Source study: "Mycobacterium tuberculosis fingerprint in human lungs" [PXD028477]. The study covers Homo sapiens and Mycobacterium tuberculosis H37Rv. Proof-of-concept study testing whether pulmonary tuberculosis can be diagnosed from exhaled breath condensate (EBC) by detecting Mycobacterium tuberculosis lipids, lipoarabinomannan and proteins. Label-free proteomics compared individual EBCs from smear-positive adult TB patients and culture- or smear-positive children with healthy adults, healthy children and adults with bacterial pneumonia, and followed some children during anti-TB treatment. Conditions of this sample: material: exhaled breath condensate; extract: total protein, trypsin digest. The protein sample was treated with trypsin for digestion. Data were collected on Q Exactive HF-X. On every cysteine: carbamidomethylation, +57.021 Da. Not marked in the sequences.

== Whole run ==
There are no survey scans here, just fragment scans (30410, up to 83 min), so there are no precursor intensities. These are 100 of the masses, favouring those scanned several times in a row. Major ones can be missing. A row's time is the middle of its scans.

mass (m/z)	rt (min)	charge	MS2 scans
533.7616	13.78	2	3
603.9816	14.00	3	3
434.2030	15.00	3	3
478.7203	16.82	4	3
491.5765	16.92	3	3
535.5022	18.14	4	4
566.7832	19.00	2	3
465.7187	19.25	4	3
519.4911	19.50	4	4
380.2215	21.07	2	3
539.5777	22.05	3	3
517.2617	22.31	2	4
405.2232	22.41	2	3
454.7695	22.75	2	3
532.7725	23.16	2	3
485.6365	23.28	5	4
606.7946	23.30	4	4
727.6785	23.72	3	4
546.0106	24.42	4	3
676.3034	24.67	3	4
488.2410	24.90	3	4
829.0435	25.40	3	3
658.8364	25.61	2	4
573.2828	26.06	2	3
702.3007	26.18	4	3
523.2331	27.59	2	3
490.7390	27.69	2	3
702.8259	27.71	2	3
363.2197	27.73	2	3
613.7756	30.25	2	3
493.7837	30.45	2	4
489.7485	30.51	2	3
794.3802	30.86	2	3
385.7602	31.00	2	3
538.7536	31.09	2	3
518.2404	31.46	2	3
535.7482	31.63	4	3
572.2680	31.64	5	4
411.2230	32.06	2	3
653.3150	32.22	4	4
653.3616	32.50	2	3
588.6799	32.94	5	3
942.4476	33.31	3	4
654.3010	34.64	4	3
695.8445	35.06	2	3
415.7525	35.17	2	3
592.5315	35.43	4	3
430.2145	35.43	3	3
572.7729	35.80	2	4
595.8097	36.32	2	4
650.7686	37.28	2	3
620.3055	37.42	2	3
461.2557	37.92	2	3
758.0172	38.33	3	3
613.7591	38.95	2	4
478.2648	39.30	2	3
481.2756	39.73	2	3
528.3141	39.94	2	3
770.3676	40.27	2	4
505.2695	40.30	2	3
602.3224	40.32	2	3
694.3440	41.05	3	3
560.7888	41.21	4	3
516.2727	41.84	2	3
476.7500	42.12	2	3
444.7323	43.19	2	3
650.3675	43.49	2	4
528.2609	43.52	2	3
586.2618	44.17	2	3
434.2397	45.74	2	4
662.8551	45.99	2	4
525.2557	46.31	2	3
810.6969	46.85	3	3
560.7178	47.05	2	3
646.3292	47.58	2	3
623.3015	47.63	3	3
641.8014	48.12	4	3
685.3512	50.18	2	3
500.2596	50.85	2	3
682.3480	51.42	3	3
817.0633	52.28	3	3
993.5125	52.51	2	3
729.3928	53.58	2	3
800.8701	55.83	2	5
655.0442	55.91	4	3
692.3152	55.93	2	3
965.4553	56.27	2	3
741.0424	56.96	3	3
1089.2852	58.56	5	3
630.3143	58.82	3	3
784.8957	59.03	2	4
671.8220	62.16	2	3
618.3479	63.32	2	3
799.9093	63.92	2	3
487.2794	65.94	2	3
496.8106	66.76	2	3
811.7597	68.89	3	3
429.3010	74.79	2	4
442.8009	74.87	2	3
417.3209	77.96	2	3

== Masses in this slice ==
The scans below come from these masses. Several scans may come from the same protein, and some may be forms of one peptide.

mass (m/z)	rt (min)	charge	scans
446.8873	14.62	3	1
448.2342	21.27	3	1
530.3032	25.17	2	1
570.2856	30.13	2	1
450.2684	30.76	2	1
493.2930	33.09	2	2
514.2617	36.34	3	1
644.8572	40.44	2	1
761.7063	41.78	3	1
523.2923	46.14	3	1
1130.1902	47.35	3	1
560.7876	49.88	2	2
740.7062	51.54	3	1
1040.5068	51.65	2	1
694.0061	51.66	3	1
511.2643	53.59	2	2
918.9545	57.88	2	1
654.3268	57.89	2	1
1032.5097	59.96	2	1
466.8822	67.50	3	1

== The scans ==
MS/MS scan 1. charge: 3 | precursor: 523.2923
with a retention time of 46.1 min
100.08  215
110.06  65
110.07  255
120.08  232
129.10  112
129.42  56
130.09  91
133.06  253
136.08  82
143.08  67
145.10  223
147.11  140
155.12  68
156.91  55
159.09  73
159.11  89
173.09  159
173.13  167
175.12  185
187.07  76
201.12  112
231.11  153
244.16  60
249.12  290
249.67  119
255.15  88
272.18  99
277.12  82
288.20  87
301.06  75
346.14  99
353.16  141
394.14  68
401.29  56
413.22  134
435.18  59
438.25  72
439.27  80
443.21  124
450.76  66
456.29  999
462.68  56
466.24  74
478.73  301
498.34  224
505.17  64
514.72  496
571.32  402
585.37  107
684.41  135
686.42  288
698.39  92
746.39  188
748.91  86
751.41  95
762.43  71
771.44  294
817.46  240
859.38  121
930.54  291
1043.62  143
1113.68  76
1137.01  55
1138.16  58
Likeliest peptide: ATGSAHLLMTSPLLR
How sure: high
Source protein: ESX-3 secretion system protein EccC3 (eccC3, P9WNA9)
What each peak is:
100.08  215 [none]
110.06  65 [none]
110.07  255 [immonium H]
120.08  232 [none]
129.10  112 [none]
129.42  56 [none]
130.09  91 [none]
133.06  253 [none]
136.08  82 [none]
143.08  67 [none]
145.10  223 [a2]
147.11  140 [none]
155.12  68 [none]
156.91  55 [none]
159.09  73 [none]
159.11  89 [none]
173.09  159 [b2]
173.13  167 [none]
175.12  185 [y1]
187.07  76 [none]
201.12  112 [none]
231.11  153 [none]
244.16  60 [none]
249.12  290 [none]
249.67  119 [y4^2+]
255.15  88 [none]
272.18  99 [none]
277.12  82 [none]
288.20  87 [y2]
301.06  75 [none]
346.14  99 [none]
353.16  141 [int(GSAH)]
394.14  68 [none]
401.29  56 [y3]
413.22  134 [none]
435.18  59 [none]
438.25  72 [none]
439.27  80 [none]
443.21  124 [none]
450.76  66 [none]
456.29  999 [none]
462.68  56 [none]
466.24  74 [none]
478.73  301 [none]
498.34  224 [y4]
505.17  64 [none]
514.72  496 [none]
571.32  402 [none]
585.37  107 [y5]
684.41  135 [none]
686.42  288 [y6]
698.39  92 [y13^2+]
746.39  188 [none]
748.91  86 [y14^2+]
751.41  95 [b8]
762.43  71 [none]
771.44  294 [none]
817.46  240 [y7]
859.38  121 [none]
930.54  291 [y8]
1043.62  143 [y9]
1113.68  76 [none]
1137.01  55 [none]
1138.16  58 [none]

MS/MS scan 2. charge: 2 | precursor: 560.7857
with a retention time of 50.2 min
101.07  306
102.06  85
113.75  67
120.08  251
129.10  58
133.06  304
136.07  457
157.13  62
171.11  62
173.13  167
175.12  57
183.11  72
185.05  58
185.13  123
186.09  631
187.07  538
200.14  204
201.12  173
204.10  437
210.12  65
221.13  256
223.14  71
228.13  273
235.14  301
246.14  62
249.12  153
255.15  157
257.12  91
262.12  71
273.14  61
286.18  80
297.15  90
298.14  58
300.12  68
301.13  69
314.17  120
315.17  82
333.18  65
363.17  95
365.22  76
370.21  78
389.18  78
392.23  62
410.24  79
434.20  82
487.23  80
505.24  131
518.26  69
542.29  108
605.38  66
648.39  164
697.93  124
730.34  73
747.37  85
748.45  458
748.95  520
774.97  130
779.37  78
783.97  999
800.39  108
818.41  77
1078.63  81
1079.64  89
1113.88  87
Likeliest peptide: TFNAALEAVQG
How sure: high
Source protein: Isocitrate dehydrogenase [NADP] 2 (icd-2, O53611)
What each peak is:
101.07  306 [immonium Q]
102.06  85 [immonium E]
113.75  67 [none]
120.08  251 [immonium F]
129.10  58 [none]
133.06  304 [none]
136.07  457 [none]
157.13  62 [none]
171.11  62 [none]
173.13  167 [none]
175.12  57 [none]
183.11  72 [none]
185.05  58 [none]
185.13  123 [none]
186.09  631 [y2-H2O]
187.07  538 [y2-NH3]
200.14  204 [none]
201.12  173 [none]
204.10  437 [y2]
210.12  65 [none]
221.13  256 [a2]
223.14  71 [none]
228.13  273 [none]
235.14  301 [none]
246.14  62 [none]
249.12  153 [b2]
255.15  157 [none]
257.12  91 [int(NAA)]
262.12  71 [none]
273.14  61 [none]
286.18  80 [none]
297.15  90 [none]
298.14  58 [none]
300.12  68 [none]
301.13  69 [none]
314.17  120 [int(ALE)]
315.17  82 [none]
333.18  65 [none]
363.17  95 [b3]
365.22  76 [none]
370.21  78 [int(NAAL)]
389.18  78 [none]
392.23  62 [none]
410.24  79 [none]
434.20  82 [b4]
487.23  80 [b5-H2O]
505.24  131 [b5]
518.26  69 [none]
542.29  108 [none]
605.38  66 [none]
648.39  164 [none]
697.93  124 [none]
730.34  73 [b7-NH3]
747.37  85 [b7]
748.45  458 [none]
748.95  520 [none]
774.97  130 [none]
779.37  78 [none]
783.97  999 [none]
800.39  108 [b8-H2O]
818.41  77 [b8]
1078.63  81 [none]
1079.64  89 [none]
1113.88  87 [none]

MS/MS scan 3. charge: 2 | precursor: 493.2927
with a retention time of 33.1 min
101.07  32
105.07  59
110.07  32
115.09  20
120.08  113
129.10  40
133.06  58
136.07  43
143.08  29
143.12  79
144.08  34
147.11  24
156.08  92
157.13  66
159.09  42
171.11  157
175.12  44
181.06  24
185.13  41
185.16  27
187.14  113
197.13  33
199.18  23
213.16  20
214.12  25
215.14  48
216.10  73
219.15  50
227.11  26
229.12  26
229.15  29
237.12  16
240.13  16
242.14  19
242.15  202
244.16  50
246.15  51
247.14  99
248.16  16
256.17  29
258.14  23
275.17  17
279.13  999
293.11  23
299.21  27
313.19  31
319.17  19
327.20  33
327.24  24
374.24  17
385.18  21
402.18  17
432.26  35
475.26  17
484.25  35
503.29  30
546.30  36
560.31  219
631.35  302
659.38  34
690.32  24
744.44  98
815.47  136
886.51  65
Likeliest peptide: VAALAGALSGR
How sure: high
Source protein: Probable fatty-acid-CoA ligase FadD5 (Fatty-acid-CoA synthetase) (Fatty-acid-CoA synthase) (fadD5, O07411)
What each peak is:
101.07  32 [none]
105.07  59 [none]
110.07  32 [none]
115.09  20 [none]
120.08  113 [none]
129.10  40 [none]
133.06  58 [none]
136.07  43 [none]
143.08  29 [none]
143.12  79 [a2]
144.08  34 [none]
147.11  24 [none]
156.08  92 [none]
157.13  66 [none]
159.09  42 [none]
171.11  157 [b2]
175.12  44 [y1]
181.06  24 [none]
185.13  41 [none]
185.16  27 [none]
187.14  113 [none]
197.13  33 [none]
199.18  23 [none]
213.16  20 [none]
214.12  25 [none]
215.14  48 [none]
216.10  73 [none]
219.15  50 [none]
227.11  26 [none]
229.12  26 [none]
229.15  29 [none]
237.12  16 [none]
240.13  16 [int(LSG-H2O)]
242.14  19 [none]
242.15  202 [b3]
244.16  50 [none]
246.15  51 [none]
247.14  99 [none]
248.16  16 [none]
256.17  29 [int(AAL)]
258.14  23 [int(LSG)]
275.17  17 [none]
279.13  999 [none]
293.11  23 [none]
299.21  27 [none]
313.19  31 [int(ALAG)]
319.17  19 [y3]
327.20  33 [int(AALA)]
327.24  24 [none]
374.24  17 [none]
385.18  21 [none]
402.18  17 [none]
432.26  35 [y4]
475.26  17 [none]
484.25  35 [none]
503.29  30 [y5]
546.30  36 [none]
560.31  219 [y6]
631.35  302 [y7]
659.38  34 [none]
690.32  24 [none]
744.44  98 [y8]
815.47  136 [y9]
886.51  65 [y10]

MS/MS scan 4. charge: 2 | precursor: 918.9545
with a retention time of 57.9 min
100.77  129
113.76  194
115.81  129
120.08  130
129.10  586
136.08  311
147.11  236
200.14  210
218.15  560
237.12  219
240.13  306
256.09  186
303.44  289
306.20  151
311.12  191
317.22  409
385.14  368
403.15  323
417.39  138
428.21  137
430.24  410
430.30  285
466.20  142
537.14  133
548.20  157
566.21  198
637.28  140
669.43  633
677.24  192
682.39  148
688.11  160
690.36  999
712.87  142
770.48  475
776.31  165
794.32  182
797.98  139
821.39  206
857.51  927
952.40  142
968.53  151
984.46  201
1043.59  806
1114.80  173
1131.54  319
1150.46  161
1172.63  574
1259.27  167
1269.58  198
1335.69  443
Likeliest peptide: unknown

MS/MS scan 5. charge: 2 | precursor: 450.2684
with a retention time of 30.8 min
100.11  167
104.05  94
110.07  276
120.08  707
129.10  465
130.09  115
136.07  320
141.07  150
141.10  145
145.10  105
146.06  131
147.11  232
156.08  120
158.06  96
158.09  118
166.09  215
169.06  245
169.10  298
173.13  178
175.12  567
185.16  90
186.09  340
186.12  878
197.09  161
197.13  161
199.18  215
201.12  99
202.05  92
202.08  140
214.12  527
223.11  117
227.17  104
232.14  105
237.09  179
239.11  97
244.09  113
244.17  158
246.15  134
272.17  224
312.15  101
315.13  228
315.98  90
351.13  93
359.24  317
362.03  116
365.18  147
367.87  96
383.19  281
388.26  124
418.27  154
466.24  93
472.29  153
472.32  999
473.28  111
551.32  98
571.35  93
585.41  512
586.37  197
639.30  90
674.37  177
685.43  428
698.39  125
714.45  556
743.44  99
Likeliest peptide: ANEILLAR
How sure: high
Source protein: Probable phosphoglucomutase PgmA (Glucose phosphomutase) (PGM) (pgmA, I6Y2G3)
What each peak is:
100.11  167 [none]
104.05  94 [none]
110.07  276 [none]
120.08  707 [none]
129.10  465 [none]
130.09  115 [none]
136.07  320 [none]
141.07  150 [none]
141.10  145 [none]
145.10  105 [none]
146.06  131 [none]
147.11  232 [none]
156.08  120 [none]
158.06  96 [none]
158.09  118 [a2]
166.09  215 [none]
169.06  245 [b2-NH3]
169.10  298 [none]
173.13  178 [none]
175.12  567 [y1]
185.16  90 [none]
186.09  340 [b2]
186.12  878 [none]
197.09  161 [none]
197.13  161 [none]
199.18  215 [none]
201.12  99 [none]
202.05  92 [none]
202.08  140 [none]
214.12  527 [none]
223.11  117 [none]
227.17  104 [none]
232.14  105 [none]
237.09  179 [none]
239.11  97 [none]
244.09  113 [none]
244.17  158 [none]
246.15  134 [y2]
272.17  224 [none]
312.15  101 [none]
315.13  228 [b3]
315.98  90 [none]
351.13  93 [none]
359.24  317 [y3]
362.03  116 [none]
365.18  147 [none]
367.87  96 [none]
383.19  281 [none]
388.26  124 [none]
418.27  154 [none]
466.24  93 [none]
472.29  153 [none]
472.32  999 [y4]
473.28  111 [none]
551.32  98 [none]
571.35  93 [none]
585.41  512 [y5]
586.37  197 [none]
639.30  90 [none]
674.37  177 [none]
685.43  428 [none]
698.39  125 [none]
714.45  556 [y6]
743.44  99 [none]

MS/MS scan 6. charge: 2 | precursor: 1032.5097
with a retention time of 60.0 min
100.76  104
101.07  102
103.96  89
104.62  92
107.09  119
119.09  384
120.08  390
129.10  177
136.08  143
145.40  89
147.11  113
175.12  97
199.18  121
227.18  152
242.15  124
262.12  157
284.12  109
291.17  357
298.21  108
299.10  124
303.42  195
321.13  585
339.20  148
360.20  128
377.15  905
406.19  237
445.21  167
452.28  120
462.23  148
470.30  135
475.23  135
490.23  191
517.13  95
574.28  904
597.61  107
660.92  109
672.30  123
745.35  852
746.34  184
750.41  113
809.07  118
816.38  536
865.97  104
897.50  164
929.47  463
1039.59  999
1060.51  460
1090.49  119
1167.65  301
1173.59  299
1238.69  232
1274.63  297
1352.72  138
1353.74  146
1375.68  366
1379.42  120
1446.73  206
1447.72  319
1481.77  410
Likeliest peptide: FNDLQATTLMLAGNPADSGK
How sure: high
Source protein: ESX-3 secretion system protein EccC3 (eccC3, P9WNA9)
What each peak is:
100.76  104 [none]
101.07  102 [immonium Q]
103.96  89 [none]
104.62  92 [none]
107.09  119 [none]
119.09  384 [none]
120.08  390 [immonium F]
129.10  177 [y1-H2O]
136.08  143 [none]
145.40  89 [none]
147.11  113 [y1]
175.12  97 [none]
199.18  121 [none]
227.18  152 [none]
242.15  124 [int(LQ)]
262.12  157 [b2]
284.12  109 [int(PAD)]
291.17  357 [y3]
298.21  108 [none]
299.10  124 [none]
303.42  195 [none]
321.13  585 [none]
339.20  148 [none]
360.20  128 [none]
377.15  905 [b3]
406.19  237 [y4]
445.21  167 [none]
452.28  120 [none]
462.23  148 [a4]
470.30  135 [none]
475.23  135 [none]
490.23  191 [b4]
517.13  95 [none]
574.28  904 [y6]
597.61  107 [none]
660.92  109 [none]
672.30  123 [b6-NH3]
745.35  852 [y8]
746.34  184 [none]
750.41  113 [none]
809.07  118 [none]
816.38  536 [y9]
865.97  104 [none]
897.50  164 [none]
929.47  463 [y10]
1039.59  999 [none]
1060.51  460 [y11]
1090.49  119 [none]
1167.65  301 [none]
1173.59  299 [y12]
1238.69  232 [none]
1274.63  297 [y13]
1352.72  138 [none]
1353.74  146 [none]
1375.68  366 [y14]
1379.42  120 [none]
1446.73  206 [y15]
1447.72  319 [y15 M+1]
1481.77  410 [none]
Probable co-eluting peptide: IIAATIENAQPILQIDNAR (2+, m/z 1032.58): y1 175.12, b2 227.18, b3 298.21, y3 360.20, b5 470.30, y4 475.23, b9 897.50, y9 1039.59, y10 1167.65, y11 1238.69, y12 1352.72, y13 1481.77

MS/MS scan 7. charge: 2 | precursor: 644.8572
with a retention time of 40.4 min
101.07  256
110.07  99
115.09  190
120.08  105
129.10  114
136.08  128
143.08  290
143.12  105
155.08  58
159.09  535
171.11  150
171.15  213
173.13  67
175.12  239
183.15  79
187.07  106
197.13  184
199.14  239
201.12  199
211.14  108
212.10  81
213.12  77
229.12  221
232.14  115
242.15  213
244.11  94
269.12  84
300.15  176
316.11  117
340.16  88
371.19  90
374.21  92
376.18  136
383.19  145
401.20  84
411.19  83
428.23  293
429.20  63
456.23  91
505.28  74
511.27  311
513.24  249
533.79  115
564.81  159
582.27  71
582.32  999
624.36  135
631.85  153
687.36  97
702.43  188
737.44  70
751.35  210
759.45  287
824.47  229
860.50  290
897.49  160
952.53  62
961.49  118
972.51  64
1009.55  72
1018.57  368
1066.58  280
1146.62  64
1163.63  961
Likeliest peptide: AAQGTTGPLFIGR
How sure: high
Source protein: Probable phosphoglucomutase PgmA (Glucose phosphomutase) (PGM) (pgmA, I6Y2G3)
What each peak is:
101.07  256 [immonium Q]
110.07  99 [none]
115.09  190 [a2]
120.08  105 [immonium F]
129.10  114 [none]
136.08  128 [none]
143.08  290 [b2]
143.12  105 [none]
155.08  58 [none]
159.09  535 [none]
171.11  150 [none]
171.15  213 [none]
173.13  67 [none]
175.12  239 [y1]
183.15  79 [none]
187.07  106 [none]
197.13  184 [none]
199.14  239 [none]
201.12  199 [none]
211.14  108 [none]
212.10  81 [none]
213.12  77 [none]
229.12  221 [none]
232.14  115 [y2]
242.15  213 [none]
244.11  94 [none]
269.12  84 [none]
300.15  176 [none]
316.11  117 [none]
340.16  88 [none]
371.19  90 [none]
374.21  92 [none]
376.18  136 [none]
383.19  145 [none]
401.20  84 [none]
411.19  83 [none]
428.23  293 [none]
429.20  63 [none]
456.23  91 [none]
505.28  74 [none]
511.27  311 [none]
513.24  249 [none]
533.79  115 [none]
564.81  159 [y11-H2O^2+]
582.27  71 [none]
582.32  999 [none]
624.36  135 [none]
631.85  153 [none]
687.36  97 [none]
702.43  188 [y6]
737.44  70 [none]
751.35  210 [none]
759.45  287 [y7]
824.47  229 [none]
860.50  290 [y8]
897.49  160 [none]
952.53  62 [none]
961.49  118 [none]
972.51  64 [none]
1009.55  72 [none]
1018.57  368 [y10]
1066.58  280 [none]
1146.62  64 [y11]
1163.63  961 [none]

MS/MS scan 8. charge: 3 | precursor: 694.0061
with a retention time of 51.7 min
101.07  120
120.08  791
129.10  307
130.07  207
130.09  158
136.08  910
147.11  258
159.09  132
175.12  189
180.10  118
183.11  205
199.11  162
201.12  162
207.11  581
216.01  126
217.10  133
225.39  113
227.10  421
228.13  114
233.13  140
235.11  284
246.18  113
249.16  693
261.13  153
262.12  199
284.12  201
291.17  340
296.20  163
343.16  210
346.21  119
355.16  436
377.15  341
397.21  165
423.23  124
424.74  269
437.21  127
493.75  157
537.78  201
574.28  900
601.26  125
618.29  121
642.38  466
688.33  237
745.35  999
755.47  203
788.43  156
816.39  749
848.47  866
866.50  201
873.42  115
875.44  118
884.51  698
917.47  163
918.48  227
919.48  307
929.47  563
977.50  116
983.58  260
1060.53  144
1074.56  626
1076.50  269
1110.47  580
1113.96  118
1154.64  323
Relative to scan 6, the neutral mass is about 15.99 Da heavier. The peaks in common include that scan's b2, b3, y1, y3, y6, y8, y9 and y10. Moved by the same mass: that scan's y11 to 1076.50.
Likeliest peptide: FNDLQATTLM(+15.99)LAGNPADSGK
How sure: high
Source protein: ESX-3 secretion system protein EccC3 (eccC3, P9WNA9)
What each peak is:
101.07  120 [immonium Q]
120.08  791 [immonium F]
129.10  307 [y1-H2O]
130.07  207 [none]
130.09  158 [y1-NH3]
136.08  910 [none]
147.11  258 [y1]
159.09  132 [none]
175.12  189 [none]
180.10  118 [none]
183.11  205 [none]
199.11  162 [none]
201.12  162 [none]
207.11  581 [none]
216.01  126 [none]
217.10  133 [none]
225.39  113 [none]
227.10  421 [none]
228.13  114 [none]
233.13  140 [none]
235.11  284 [none]
246.18  113 [none]
249.16  693 [none]
261.13  153 [none]
262.12  199 [b2]
284.12  201 [int(PAD)]
291.17  340 [y3]
296.20  163 [none]
343.16  210 [int(NDL)]
346.21  119 [none]
355.16  436 [none]
377.15  341 [b3]
397.21  165 [none]
423.23  124 [none]
424.74  269 [none]
437.21  127 [none]
493.75  157 [none]
537.78  201 [none]
574.28  900 [y6]
601.26  125 [b5-NH3]
618.29  121 [b5]
642.38  466 [none]
688.33  237 [y7]
745.35  999 [y8]
755.47  203 [none]
788.43  156 [none]
816.39  749 [y9]
848.47  866 [none]
866.50  201 [none]
873.42  115 [b8-H2O]
875.44  118 [none]
884.51  698 [none]
917.47  163 [none]
918.48  227 [none]
919.48  307 [none]
929.47  563 [y10]
977.50  116 [none]
983.58  260 [none]
1060.53  144 [none]
1074.56  626 [none]
1076.50  269 [y11]
1110.47  580 [none]
1113.96  118 [none]
1154.64  323 [none]
Probable co-eluting peptide: AYGNVELPLADVK (2+, m/z 694.87): b2 235.11, y2 246.18, y6 642.38, y7 755.47, y8 884.51, y9 983.58, y11 1154.64

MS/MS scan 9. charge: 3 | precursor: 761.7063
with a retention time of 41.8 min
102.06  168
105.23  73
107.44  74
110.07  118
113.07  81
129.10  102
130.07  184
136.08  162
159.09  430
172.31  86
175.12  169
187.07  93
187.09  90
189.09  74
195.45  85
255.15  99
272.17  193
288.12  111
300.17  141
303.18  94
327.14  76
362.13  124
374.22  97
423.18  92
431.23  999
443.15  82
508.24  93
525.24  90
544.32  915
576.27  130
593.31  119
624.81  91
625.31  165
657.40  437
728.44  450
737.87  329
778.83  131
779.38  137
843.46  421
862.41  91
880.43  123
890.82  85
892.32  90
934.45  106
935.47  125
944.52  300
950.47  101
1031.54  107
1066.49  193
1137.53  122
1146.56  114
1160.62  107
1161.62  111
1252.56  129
Likeliest peptide: WLAEHAATGEADSTDALIGAQR
How sure: high
Source protein: Thioredoxin reductase (trxB, P9WHH1)
What each peak is:
102.06  168 [immonium E]
105.23  73 [none]
107.44  74 [none]
110.07  118 [immonium H]
113.07  81 [none]
129.10  102 [none]
130.07  184 [none]
136.08  162 [none]
159.09  430 [immonium W]
172.31  86 [none]
175.12  169 [y1]
187.07  93 [int(GE)]
187.09  90 [none]
189.09  74 [int(ST)]
195.45  85 [none]
255.15  99 [none]
272.17  193 [a2]
288.12  111 [int(TGE)]
300.17  141 [b2]
303.18  94 [y2]
327.14  76 [none]
362.13  124 [none]
374.22  97 [y3]
423.18  92 [none]
431.23  999 [y4]
443.15  82 [none]
508.24  93 [none]
525.24  90 [none]
544.32  915 [y5]
576.27  130 [none]
593.31  119 [none]
624.81  91 [none]
625.31  165 [none]
657.40  437 [y6]
728.44  450 [y7]
737.87  329 [none]
778.83  131 [none]
779.38  137 [b7]
843.46  421 [y8]
862.41  91 [b8-H2O]
880.43  123 [b8]
890.82  85 [none]
892.32  90 [none]
934.45  106 [none]
935.47  125 [none]
944.52  300 [y9]
950.47  101 [none]
1031.54  107 [y10]
1066.49  193 [b10]
1137.53  122 [b11]
1146.56  114 [y11]
1160.62  107 [none]
1161.62  111 [none]
1252.56  129 [b12]

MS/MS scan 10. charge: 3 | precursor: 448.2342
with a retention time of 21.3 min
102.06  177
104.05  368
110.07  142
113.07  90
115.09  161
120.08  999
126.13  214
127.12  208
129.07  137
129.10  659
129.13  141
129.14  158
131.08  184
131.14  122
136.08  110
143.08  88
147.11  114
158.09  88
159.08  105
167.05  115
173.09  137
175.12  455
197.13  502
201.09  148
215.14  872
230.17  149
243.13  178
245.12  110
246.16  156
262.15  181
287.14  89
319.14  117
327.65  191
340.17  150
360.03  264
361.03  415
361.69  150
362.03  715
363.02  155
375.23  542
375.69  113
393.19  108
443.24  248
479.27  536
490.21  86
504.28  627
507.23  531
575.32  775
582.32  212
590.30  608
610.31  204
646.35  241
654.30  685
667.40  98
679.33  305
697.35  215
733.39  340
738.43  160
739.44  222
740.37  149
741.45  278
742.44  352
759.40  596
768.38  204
Likeliest peptide: RPPAGMSAAELSR
How sure: high
Source protein: ESX-3 secretion system protein EccC3 (eccC3, P9WNA9)
What each peak is:
102.06  177 [immonium E]
104.05  368 [immonium M]
110.07  142 [none]
113.07  90 [none]
115.09  161 [none]
120.08  999 [none]
126.13  214 [none]
127.12  208 [none]
129.07  137 [none]
129.10  659 [none]
129.13  141 [none]
129.14  158 [none]
131.08  184 [none]
131.14  122 [none]
136.08  110 [none]
143.08  88 [none]
147.11  114 [none]
158.09  88 [y1-NH3]
159.08  105 [none]
167.05  115 [none]
173.09  137 [none]
175.12  455 [y1]
197.13  502 [none]
201.09  148 [none]
215.14  872 [none]
230.17  149 [none]
243.13  178 [none]
245.12  110 [y2-NH3]
246.16  156 [none]
262.15  181 [y2]
287.14  89 [none]
319.14  117 [none]
327.65  191 [none]
340.17  150 [b7-H2O^2+]
360.03  264 [none]
361.03  415 [none]
361.69  150 [none]
362.03  715 [none]
363.02  155 [none]
375.23  542 [y3]
375.69  113 [b8-H2O^2+]
393.19  108 [none]
443.24  248 [none]
479.27  536 [b5]
490.21  86 [none]
504.28  627 [y4]
507.23  531 [none]
575.32  775 [y5]
582.32  212 [a6]
590.30  608 [none]
610.31  204 [b6]
646.35  241 [y6]
654.30  685 [none]
667.40  98 [none]
679.33  305 [b7-H2O]
697.35  215 [b7]
733.39  340 [y7]
738.43  160 [none]
739.44  222 [none]
740.37  149 [none]
741.45  278 [none]
742.44  352 [none]
759.40  596 [none]
768.38  204 [b8]

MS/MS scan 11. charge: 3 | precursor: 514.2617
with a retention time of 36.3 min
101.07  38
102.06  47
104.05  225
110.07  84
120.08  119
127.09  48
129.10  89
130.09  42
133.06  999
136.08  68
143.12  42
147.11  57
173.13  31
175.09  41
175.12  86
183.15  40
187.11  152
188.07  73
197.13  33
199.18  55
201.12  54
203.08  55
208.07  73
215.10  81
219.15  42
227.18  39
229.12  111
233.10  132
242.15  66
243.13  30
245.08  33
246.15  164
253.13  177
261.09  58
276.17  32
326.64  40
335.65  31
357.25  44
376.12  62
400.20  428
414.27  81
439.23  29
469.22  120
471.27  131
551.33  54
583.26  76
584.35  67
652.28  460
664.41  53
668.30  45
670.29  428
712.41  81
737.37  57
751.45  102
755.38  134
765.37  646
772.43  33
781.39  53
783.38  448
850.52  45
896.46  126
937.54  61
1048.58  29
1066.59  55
Likeliest peptide: MEDVESVSLHGPLK
How sure: high
Source protein: Thioredoxin reductase (trxB, P9WHH1)
What each peak is:
101.07  38 [none]
102.06  47 [immonium E]
104.05  225 [immonium M]
110.07  84 [immonium H]
120.08  119 [none]
127.09  48 [none]
129.10  89 [y1-H2O]
130.09  42 [y1-NH3]
133.06  999 [none]
136.08  68 [none]
143.12  42 [none]
147.11  57 [y1]
173.13  31 [none]
175.09  41 [none]
175.12  86 [none]
183.15  40 [none]
187.11  152 [none]
188.07  73 [none]
197.13  33 [none]
199.18  55 [none]
201.12  54 [none]
203.08  55 [none]
208.07  73 [none]
215.10  81 [none]
219.15  42 [none]
227.18  39 [none]
229.12  111 [none]
233.10  132 [a2]
242.15  66 [none]
243.13  30 [none]
245.08  33 [none]
246.15  164 [none]
253.13  177 [none]
261.09  58 [b2]
276.17  32 [y5^2+]
326.64  40 [none]
335.65  31 [none]
357.25  44 [y3]
376.12  62 [b3]
400.20  428 [none]
414.27  81 [y4]
439.23  29 [none]
469.22  120 [none]
471.27  131 [none]
551.33  54 [y5]
583.26  76 [none]
584.35  67 [none]
652.28  460 [none]
664.41  53 [y6]
668.30  45 [none]
670.29  428 [none]
712.41  81 [none]
737.37  57 [none]
751.45  102 [y7]
755.38  134 [none]
765.37  646 [none]
772.43  33 [none]
781.39  53 [none]
783.38  448 [none]
850.52  45 [y8]
896.46  126 [none]
937.54  61 [y9]
1048.58  29 [y10-H2O]
1066.59  55 [y10]

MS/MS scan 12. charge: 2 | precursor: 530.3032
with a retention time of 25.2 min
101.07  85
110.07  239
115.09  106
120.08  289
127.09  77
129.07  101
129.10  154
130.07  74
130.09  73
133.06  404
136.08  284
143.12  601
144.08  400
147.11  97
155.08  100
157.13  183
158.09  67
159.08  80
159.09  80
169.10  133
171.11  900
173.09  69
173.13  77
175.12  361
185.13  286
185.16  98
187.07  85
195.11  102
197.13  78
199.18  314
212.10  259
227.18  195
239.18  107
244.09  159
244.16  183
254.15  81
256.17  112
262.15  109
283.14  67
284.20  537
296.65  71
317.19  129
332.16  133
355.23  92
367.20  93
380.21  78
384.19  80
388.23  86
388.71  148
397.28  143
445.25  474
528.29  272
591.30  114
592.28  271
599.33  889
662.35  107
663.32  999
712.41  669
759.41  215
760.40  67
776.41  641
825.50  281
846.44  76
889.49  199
Likeliest peptide: AVILAM(+15.99)GAAAR
How sure: high
Source protein: Thioredoxin reductase (trxB, P9WHH1)
What each peak is:
101.07  85 [int(GA-CO)]
110.07  239 [none]
115.09  106 [none]
120.08  289 [none]
127.09  77 [none]
129.07  101 [int(GA)]
129.10  154 [none]
130.07  74 [none]
130.09  73 [none]
133.06  404 [none]
136.08  284 [none]
143.12  601 [a2]
144.08  400 [none]
147.11  97 [none]
155.08  100 [none]
157.13  183 [int(LA-CO)]
158.09  67 [y1-NH3]
159.08  80 [none]
159.09  80 [none]
169.10  133 [none]
171.11  900 [b2]
173.09  69 [none]
173.13  77 [none]
175.12  361 [y1]
185.13  286 [int(LA)]
185.16  98 [none]
187.07  85 [none]
195.11  102 [none]
197.13  78 [none]
199.18  314 [int(IL-CO)]
212.10  259 [none]
227.18  195 [int(IL)]
239.18  107 [none]
244.09  159 [none]
244.16  183 [none]
254.15  81 [none]
256.17  112 [none]
262.15  109 [none]
283.14  67 [none]
284.20  537 [b3]
296.65  71 [y6^2+]
317.19  129 [y3]
332.16  133 [y7^2+]
355.23  92 [none]
367.20  93 [none]
380.21  78 [none]
384.19  80 [none]
388.23  86 [y4]
388.71  148 [y8^2+]
397.28  143 [b4]
445.25  474 [y5]
528.29  272 [y6-CH4SO]
591.30  114 [none]
592.28  271 [y6]
599.33  889 [y7-CH4SO]
662.35  107 [none]
663.32  999 [y7]
712.41  669 [y8-CH4SO]
759.41  215 [none]
760.40  67 [none]
776.41  641 [y8]
825.50  281 [y9-CH4SO]
846.44  76 [none]
889.49  199 [y9]

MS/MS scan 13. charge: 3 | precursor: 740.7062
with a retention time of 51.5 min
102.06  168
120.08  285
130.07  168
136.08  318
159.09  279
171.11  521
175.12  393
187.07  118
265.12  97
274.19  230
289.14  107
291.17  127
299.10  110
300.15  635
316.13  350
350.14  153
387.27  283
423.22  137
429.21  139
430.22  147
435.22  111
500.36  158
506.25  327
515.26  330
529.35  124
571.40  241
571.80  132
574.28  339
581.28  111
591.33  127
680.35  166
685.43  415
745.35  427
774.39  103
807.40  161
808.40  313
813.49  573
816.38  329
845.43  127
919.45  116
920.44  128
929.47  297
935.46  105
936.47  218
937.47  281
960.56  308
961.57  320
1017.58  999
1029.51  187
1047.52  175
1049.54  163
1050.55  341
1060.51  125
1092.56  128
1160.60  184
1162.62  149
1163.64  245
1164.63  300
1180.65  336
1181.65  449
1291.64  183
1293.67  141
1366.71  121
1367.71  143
Relative to scan 6, the neutral mass is about 156.09 Da heavier. The peaks in common include that scan's y3, y6, y8, y9, y10 and y11.
Likeliest peptide: RFNDLQATTLMLAGNPADSGK
How sure: fairly high
Source protein: ESX-3 secretion system protein EccC3 (eccC3, P9WNA9)
What each peak is:
102.06  168 [none]
120.08  285 [immonium F]
130.07  168 [none]
136.08  318 [none]
159.09  279 [none]
171.11  521 [none]
175.12  393 [none]
187.07  118 [none]
265.12  97 [none]
274.19  230 [none]
289.14  107 [none]
291.17  127 [y3]
299.10  110 [none]
300.15  635 [none]
316.13  350 [none]
350.14  153 [none]
387.27  283 [none]
423.22  137 [b7^2+]
429.21  139 [none]
430.22  147 [none]
435.22  111 [none]
500.36  158 [none]
506.25  327 [none]
515.26  330 [b9-H2O^2+]
529.35  124 [none]
571.40  241 [none]
571.80  132 [b10-H2O^2+]
574.28  339 [y6]
581.28  111 [none]
591.33  127 [none]
680.35  166 [none]
685.43  415 [none]
745.35  427 [y8]
774.39  103 [b6]
807.40  161 [none]
808.40  313 [none]
813.49  573 [none]
816.38  329 [y9]
845.43  127 [b7]
919.45  116 [none]
920.44  128 [none]
929.47  297 [y10]
935.46  105 [none]
936.47  218 [none]
937.47  281 [none]
960.56  308 [none]
961.57  320 [none]
1017.58  999 [none]
1029.51  187 [b9-H2O]
1047.52  175 [b9]
1049.54  163 [none]
1050.55  341 [none]
1060.51  125 [y11]
1092.56  128 [none]
1160.60  184 [b10]
1162.62  149 [none]
1163.64  245 [none]
1164.63  300 [none]
1180.65  336 [none]
1181.65  449 [none]
1291.64  183 [b11]
1293.67  141 [none]
1366.71  121 [none]
1367.71  143 [none]
Probable co-eluting peptide: LGEYGFQNALIVR (2+, m/z 740.40): b2 171.11, y1 175.12, y2 274.19, b3 300.15, y3 387.27, y4 500.36, y5 571.40, y6 685.43, y7 813.49, y8 960.56, y9 1017.58, y10 1180.65, y12 1366.71

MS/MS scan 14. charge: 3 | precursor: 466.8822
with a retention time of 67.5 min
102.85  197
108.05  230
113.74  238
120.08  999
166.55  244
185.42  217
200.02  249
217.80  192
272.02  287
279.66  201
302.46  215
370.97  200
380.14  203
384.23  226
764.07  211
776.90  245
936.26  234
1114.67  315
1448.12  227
Likeliest peptide: no reliable match

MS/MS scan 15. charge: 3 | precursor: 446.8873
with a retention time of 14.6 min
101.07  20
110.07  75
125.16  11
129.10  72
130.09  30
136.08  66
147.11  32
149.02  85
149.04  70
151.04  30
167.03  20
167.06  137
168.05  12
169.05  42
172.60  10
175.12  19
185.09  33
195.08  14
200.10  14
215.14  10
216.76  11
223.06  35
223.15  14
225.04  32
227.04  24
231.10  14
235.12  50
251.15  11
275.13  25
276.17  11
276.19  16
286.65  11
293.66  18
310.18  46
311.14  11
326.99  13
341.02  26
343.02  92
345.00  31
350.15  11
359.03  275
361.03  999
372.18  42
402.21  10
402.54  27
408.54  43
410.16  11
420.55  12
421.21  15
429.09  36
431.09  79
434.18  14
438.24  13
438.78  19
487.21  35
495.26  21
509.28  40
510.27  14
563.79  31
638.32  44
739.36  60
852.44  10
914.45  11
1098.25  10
Likeliest peptide: DPHHITEAQYK
How sure: high
Source protein: Imidazoleglycerol-phosphate dehydratase (hisB, P9WML9)
What each peak is:
101.07  20 [immonium Q]
110.07  75 [immonium H]
125.16  11 [none]
129.10  72 [y1-H2O]
130.09  30 [y1-NH3]
136.08  66 [immonium Y]
147.11  32 [y1]
149.02  85 [none]
149.04  70 [none]
151.04  30 [none]
167.03  20 [none]
167.06  137 [none]
168.05  12 [none]
169.05  42 [none]
172.60  10 [none]
175.12  19 [none]
185.09  33 [a2]
195.08  14 [b2-H2O]
200.10  14 [none]
215.14  10 [none]
216.76  11 [none]
223.06  35 [none]
223.15  14 [none]
225.04  32 [none]
227.04  24 [none]
231.10  14 [none]
235.12  50 [none]
251.15  11 [none]
275.13  25 [none]
276.17  11 [none]
276.19  16 [none]
286.65  11 [none]
293.66  18 [none]
310.18  46 [y2]
311.14  11 [none]
326.99  13 [none]
341.02  26 [none]
343.02  92 [none]
345.00  31 [none]
350.15  11 [b3]
359.03  275 [none]
361.03  999 [none]
372.18  42 [none]
402.21  10 [none]
402.54  27 [none]
408.54  43 [y10^3+]
410.16  11 [none]
420.55  12 [none]
421.21  15 [y3-NH3]
429.09  36 [none]
431.09  79 [none]
434.18  14 [none]
438.24  13 [y3]
438.78  19 [none]
487.21  35 [b4]
495.26  21 [y8^2+]
509.28  40 [y4]
510.27  14 [none]
563.79  31 [y9^2+]
638.32  44 [y5]
739.36  60 [y6]
852.44  10 [y7]
914.45  11 [none]
1098.25  10 [none]

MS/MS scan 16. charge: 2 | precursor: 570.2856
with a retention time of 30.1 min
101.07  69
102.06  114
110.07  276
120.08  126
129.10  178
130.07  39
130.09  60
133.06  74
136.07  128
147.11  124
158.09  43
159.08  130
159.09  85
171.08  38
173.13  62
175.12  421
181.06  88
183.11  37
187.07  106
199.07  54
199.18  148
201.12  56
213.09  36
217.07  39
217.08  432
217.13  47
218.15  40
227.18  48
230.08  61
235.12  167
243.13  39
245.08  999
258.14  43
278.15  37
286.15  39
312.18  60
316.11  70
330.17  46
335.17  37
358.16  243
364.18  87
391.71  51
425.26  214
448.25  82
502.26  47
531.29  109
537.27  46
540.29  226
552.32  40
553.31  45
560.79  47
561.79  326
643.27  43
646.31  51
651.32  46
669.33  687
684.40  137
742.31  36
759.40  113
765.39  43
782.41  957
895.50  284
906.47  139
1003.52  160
Likeliest peptide: DEIIEDLHR
How sure: fairly high
Source protein: Isocitrate dehydrogenase [NADP] 2 (icd-2, O53611)
What each peak is:
101.07  69 [none]
102.06  114 [immonium E]
110.07  276 [immonium H]
120.08  126 [none]
129.10  178 [none]
130.07  39 [none]
130.09  60 [none]
133.06  74 [none]
136.07  128 [none]
147.11  124 [none]
158.09  43 [y1-NH3]
159.08  130 [none]
159.09  85 [none]
171.08  38 [none]
173.13  62 [none]
175.12  421 [y1]
181.06  88 [none]
183.11  37 [none]
187.07  106 [none]
199.07  54 [none]
199.18  148 [int(II-CO)]
201.12  56 [none]
213.09  36 [none]
217.07  39 [none]
217.08  432 [a2]
217.13  47 [none]
218.15  40 [none]
227.18  48 [int(II)]
230.08  61 [none]
235.12  167 [none]
243.13  39 [int(EI)]
245.08  999 [b2]
258.14  43 [none]
278.15  37 [none]
286.15  39 [none]
312.18  60 [y2]
316.11  70 [none]
330.17  46 [a3]
335.17  37 [y5^2+]
358.16  243 [b3]
364.18  87 [none]
391.71  51 [y6^2+]
425.26  214 [y3]
448.25  82 [y7^2+]
502.26  47 [none]
531.29  109 [none]
537.27  46 [none]
540.29  226 [y4]
552.32  40 [none]
553.31  45 [none]
560.79  47 [none]
561.79  326 [none]
643.27  43 [none]
646.31  51 [none]
651.32  46 [y5-H2O]
669.33  687 [y5]
684.40  137 [none]
742.31  36 [none]
759.40  113 [none]
765.39  43 [y6-NH3]
782.41  957 [y6]
895.50  284 [y7]
906.47  139 [none]
1003.52  160 [none]

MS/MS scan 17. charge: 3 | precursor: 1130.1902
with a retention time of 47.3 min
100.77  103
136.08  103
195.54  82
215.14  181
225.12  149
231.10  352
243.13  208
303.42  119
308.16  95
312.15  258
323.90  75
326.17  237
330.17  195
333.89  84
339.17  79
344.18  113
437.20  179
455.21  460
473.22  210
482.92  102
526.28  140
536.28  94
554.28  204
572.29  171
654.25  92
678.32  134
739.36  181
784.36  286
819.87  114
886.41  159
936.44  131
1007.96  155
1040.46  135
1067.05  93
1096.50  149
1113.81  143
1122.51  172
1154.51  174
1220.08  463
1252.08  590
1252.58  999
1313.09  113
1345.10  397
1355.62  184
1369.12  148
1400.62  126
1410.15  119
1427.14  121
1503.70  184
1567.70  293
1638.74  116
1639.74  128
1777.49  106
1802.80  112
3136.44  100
Likeliest peptide: ELTEVQGEPVDIGGYYAPDSDM(+15.99)TTAVM(+15.99)RPSK
How sure: fairly high
Source protein: Isocitrate dehydrogenase [NADP] 2 (icd-2, O53611)
What each peak is:
100.77  103 [none]
136.08  103 [immonium Y]
195.54  82 [none]
215.14  181 [a2]
225.12  149 [b2-H2O]
231.10  352 [int(TE)]
243.13  208 [b2]
303.42  119 [none]
308.16  95 [none]
312.15  258 [int(PVD)]
323.90  75 [none]
326.17  237 [b3-H2O]
330.17  195 [int(TEV)]
333.89  84 [none]
339.17  79 [none]
344.18  113 [b3]
437.20  179 [none]
455.21  460 [b4-H2O]
473.22  210 [b4]
482.92  102 [none]
526.28  140 [none]
536.28  94 [none]
554.28  204 [b5-H2O]
572.29  171 [b5]
654.25  92 [none]
678.32  134 [y12^2+]
739.36  181 [b7-H2O]
784.36  286 [y14^2+]
819.87  114 [y15^2+]
886.41  159 [b8]
936.44  131 [none]
1007.96  155 [none]
1040.46  135 [none]
1067.05  93 [none]
1096.50  149 [y20^2+]
1113.81  143 [none]
1122.51  172 [none]
1154.51  174 [none]
1220.08  463 [y23-CH4SO^2+]
1252.08  590 [y23^2+]
1252.58  999 [y23^2+ M+1]
1313.09  113 [none]
1345.10  397 [y25^2+]
1355.62  184 [y12]
1369.12  148 [none]
1400.62  126 [y26-NH3^2+]
1410.15  119 [none]
1427.14  121 [none]
1503.70  184 [y14-CH4SO]
1567.70  293 [y14]
1638.74  116 [y15]
1639.74  128 [y15 M+1]
1777.49  106 [none]
1802.80  112 [none]
3136.44  100 [none]

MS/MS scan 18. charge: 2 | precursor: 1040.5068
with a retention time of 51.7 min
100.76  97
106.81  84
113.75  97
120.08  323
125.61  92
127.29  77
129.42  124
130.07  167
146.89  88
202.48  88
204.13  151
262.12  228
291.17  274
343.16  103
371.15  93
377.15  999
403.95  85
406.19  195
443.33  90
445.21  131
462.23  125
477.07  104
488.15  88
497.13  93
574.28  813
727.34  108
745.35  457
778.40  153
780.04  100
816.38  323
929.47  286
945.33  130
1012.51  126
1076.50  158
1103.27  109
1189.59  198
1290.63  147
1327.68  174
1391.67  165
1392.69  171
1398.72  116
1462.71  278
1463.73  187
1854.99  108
The same neutral mass as scan 8, in a different charge state and at about the same time. Shared peaks include that scan's b2, b3, y3, y6, y8, y9, y10 and y11.
Likeliest peptide: FNDLQATTLM(+15.99)LAGNPADSGK
How sure: high
Source protein: ESX-3 secretion system protein EccC3 (eccC3, P9WNA9)
What each peak is:
100.76  97 [none]
106.81  84 [none]
113.75  97 [none]
120.08  323 [immonium F]
125.61  92 [none]
127.29  77 [none]
129.42  124 [none]
130.07  167 [none]
146.89  88 [none]
202.48  88 [none]
204.13  151 [y2]
262.12  228 [b2]
291.17  274 [y3]
343.16  103 [int(NDL)]
371.15  93 [int(PADS)]
377.15  999 [b3]
403.95  85 [none]
406.19  195 [y4]
443.33  90 [none]
445.21  131 [none]
462.23  125 [none]
477.07  104 [none]
488.15  88 [none]
497.13  93 [none]
574.28  813 [y6]
727.34  108 [y8-H2O]
745.35  457 [y8]
778.40  153 [none]
780.04  100 [none]
816.38  323 [y9]
929.47  286 [y10]
945.33  130 [none]
1012.51  126 [none]
1076.50  158 [y11]
1103.27  109 [none]
1189.59  198 [y12]
1290.63  147 [y13]
1327.68  174 [y14-CH4SO]
1391.67  165 [y14]
1392.69  171 [b13]
1398.72  116 [y15-CH4SO]
1462.71  278 [y15]
1463.73  187 [none]
1854.99  108 [none]

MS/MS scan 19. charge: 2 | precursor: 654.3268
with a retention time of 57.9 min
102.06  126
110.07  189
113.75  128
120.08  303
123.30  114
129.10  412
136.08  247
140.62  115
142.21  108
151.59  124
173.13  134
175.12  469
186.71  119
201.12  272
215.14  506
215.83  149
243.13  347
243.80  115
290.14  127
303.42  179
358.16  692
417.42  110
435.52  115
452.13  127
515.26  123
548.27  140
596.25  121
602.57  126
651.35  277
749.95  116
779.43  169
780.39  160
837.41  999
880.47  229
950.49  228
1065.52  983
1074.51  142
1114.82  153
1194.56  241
Likeliest peptide: IEDLGEFLTDR
How sure: high
Source protein: Probable fatty-acid-CoA ligase FadD5 (Fatty-acid-CoA synthetase) (Fatty-acid-CoA synthase) (fadD5, O07411)
What each peak is:
102.06  126 [immonium E]
110.07  189 [none]
113.75  128 [none]
120.08  303 [immonium F]
123.30  114 [none]
129.10  412 [none]
136.08  247 [none]
140.62  115 [none]
142.21  108 [none]
151.59  124 [none]
173.13  134 [none]
175.12  469 [y1]
186.71  119 [none]
201.12  272 [none]
215.14  506 [a2]
215.83  149 [none]
243.13  347 [b2]
243.80  115 [none]
290.14  127 [y2]
303.42  179 [none]
358.16  692 [b3]
417.42  110 [none]
435.52  115 [none]
452.13  127 [none]
515.26  123 [none]
548.27  140 [none]
596.25  121 [none]
602.57  126 [none]
651.35  277 [y5]
749.95  116 [none]
779.43  169 [none]
780.39  160 [y6]
837.41  999 [y7]
880.47  229 [none]
950.49  228 [y8]
1065.52  983 [y9]
1074.51  142 [none]
1114.82  153 [none]
1194.56  241 [y10]

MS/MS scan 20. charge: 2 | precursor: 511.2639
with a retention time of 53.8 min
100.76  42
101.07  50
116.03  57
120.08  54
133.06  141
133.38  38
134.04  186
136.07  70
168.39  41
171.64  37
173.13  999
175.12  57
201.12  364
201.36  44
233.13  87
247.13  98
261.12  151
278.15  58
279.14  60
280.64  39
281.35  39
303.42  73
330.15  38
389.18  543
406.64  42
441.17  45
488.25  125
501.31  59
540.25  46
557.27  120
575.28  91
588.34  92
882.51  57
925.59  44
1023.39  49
Likeliest peptide: no confident match

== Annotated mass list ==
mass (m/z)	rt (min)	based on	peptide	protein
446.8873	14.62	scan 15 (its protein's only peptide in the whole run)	DPHHITEAQYK	hisB (rests on one peptide)
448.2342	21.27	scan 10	RPPAGMSAAELSR	eccC3
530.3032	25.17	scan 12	AVILAM(+15.99)GAAAR	trxB
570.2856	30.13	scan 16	DEIIEDLHR	icd-2
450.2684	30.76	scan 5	ANEILLAR	pgmA
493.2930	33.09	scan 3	VAALAGALSGR	fadD5
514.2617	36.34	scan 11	MEDVESVSLHGPLK	trxB
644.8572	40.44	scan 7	AAQGTTGPLFIGR	pgmA
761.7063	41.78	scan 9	WLAEHAATGEADSTDALIGAQR	trxB
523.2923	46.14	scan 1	ATGSAHLLMTSPLLR	eccC3
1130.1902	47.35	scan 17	ELTEVQGEPVDIGGYYAPDSDM(+15.99)TTAVM(+15.99)RPSK	icd-2
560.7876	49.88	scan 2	TFNAALEAVQG	icd-2
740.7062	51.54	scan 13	RFNDLQATTLMLAGNPADSGK	eccC3
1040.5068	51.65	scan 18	FNDLQATTLM(+15.99)LAGNPADSGK	eccC3
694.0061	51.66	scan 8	FNDLQATTLM(+15.99)LAGNPADSGK	eccC3
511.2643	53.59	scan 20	no label	-
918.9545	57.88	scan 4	no label	-
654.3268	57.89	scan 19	IEDLGEFLTDR	fadD5
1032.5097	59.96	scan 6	FNDLQATTLMLAGNPADSGK	eccC3
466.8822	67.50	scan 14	no label	-

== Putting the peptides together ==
- Scans 1, 6, 8, 10, 13 and 18: 4 peptides of ESX-3 secretion system protein EccC3 (eccC3, P9WNA9). These scans cover residues 1177-1189 and 1246-1281 of its 1330 residues.
- Scans 2, 16 and 17: 3 peptides of Isocitrate dehydrogenase [NADP] 2 (icd-2, O53611). These scans cover residues 315-323 and 704-745 of its 745 residues.
- Scans 3 and 19: 2 peptides of Probable fatty-acid-CoA ligase FadD5 (Fatty-acid-CoA synthetase) (Fatty-acid-CoA synthase) (fadD5, O07411). These scans cover residues 61-71 and 486-496 of its 554 residues.
- Scans 5 and 7: 2 peptides of Probable phosphoglucomutase PgmA (Glucose phosphomutase) (PGM) (pgmA, I6Y2G3). These scans cover residues 73-85 and 178-185 of its 547 residues.
- Scans 9, 11 and 12: 3 peptides of Thioredoxin reductase (trxB, P9WHH1). These scans cover residues 90-103, 117-127 and 314-335 of its 335 residues.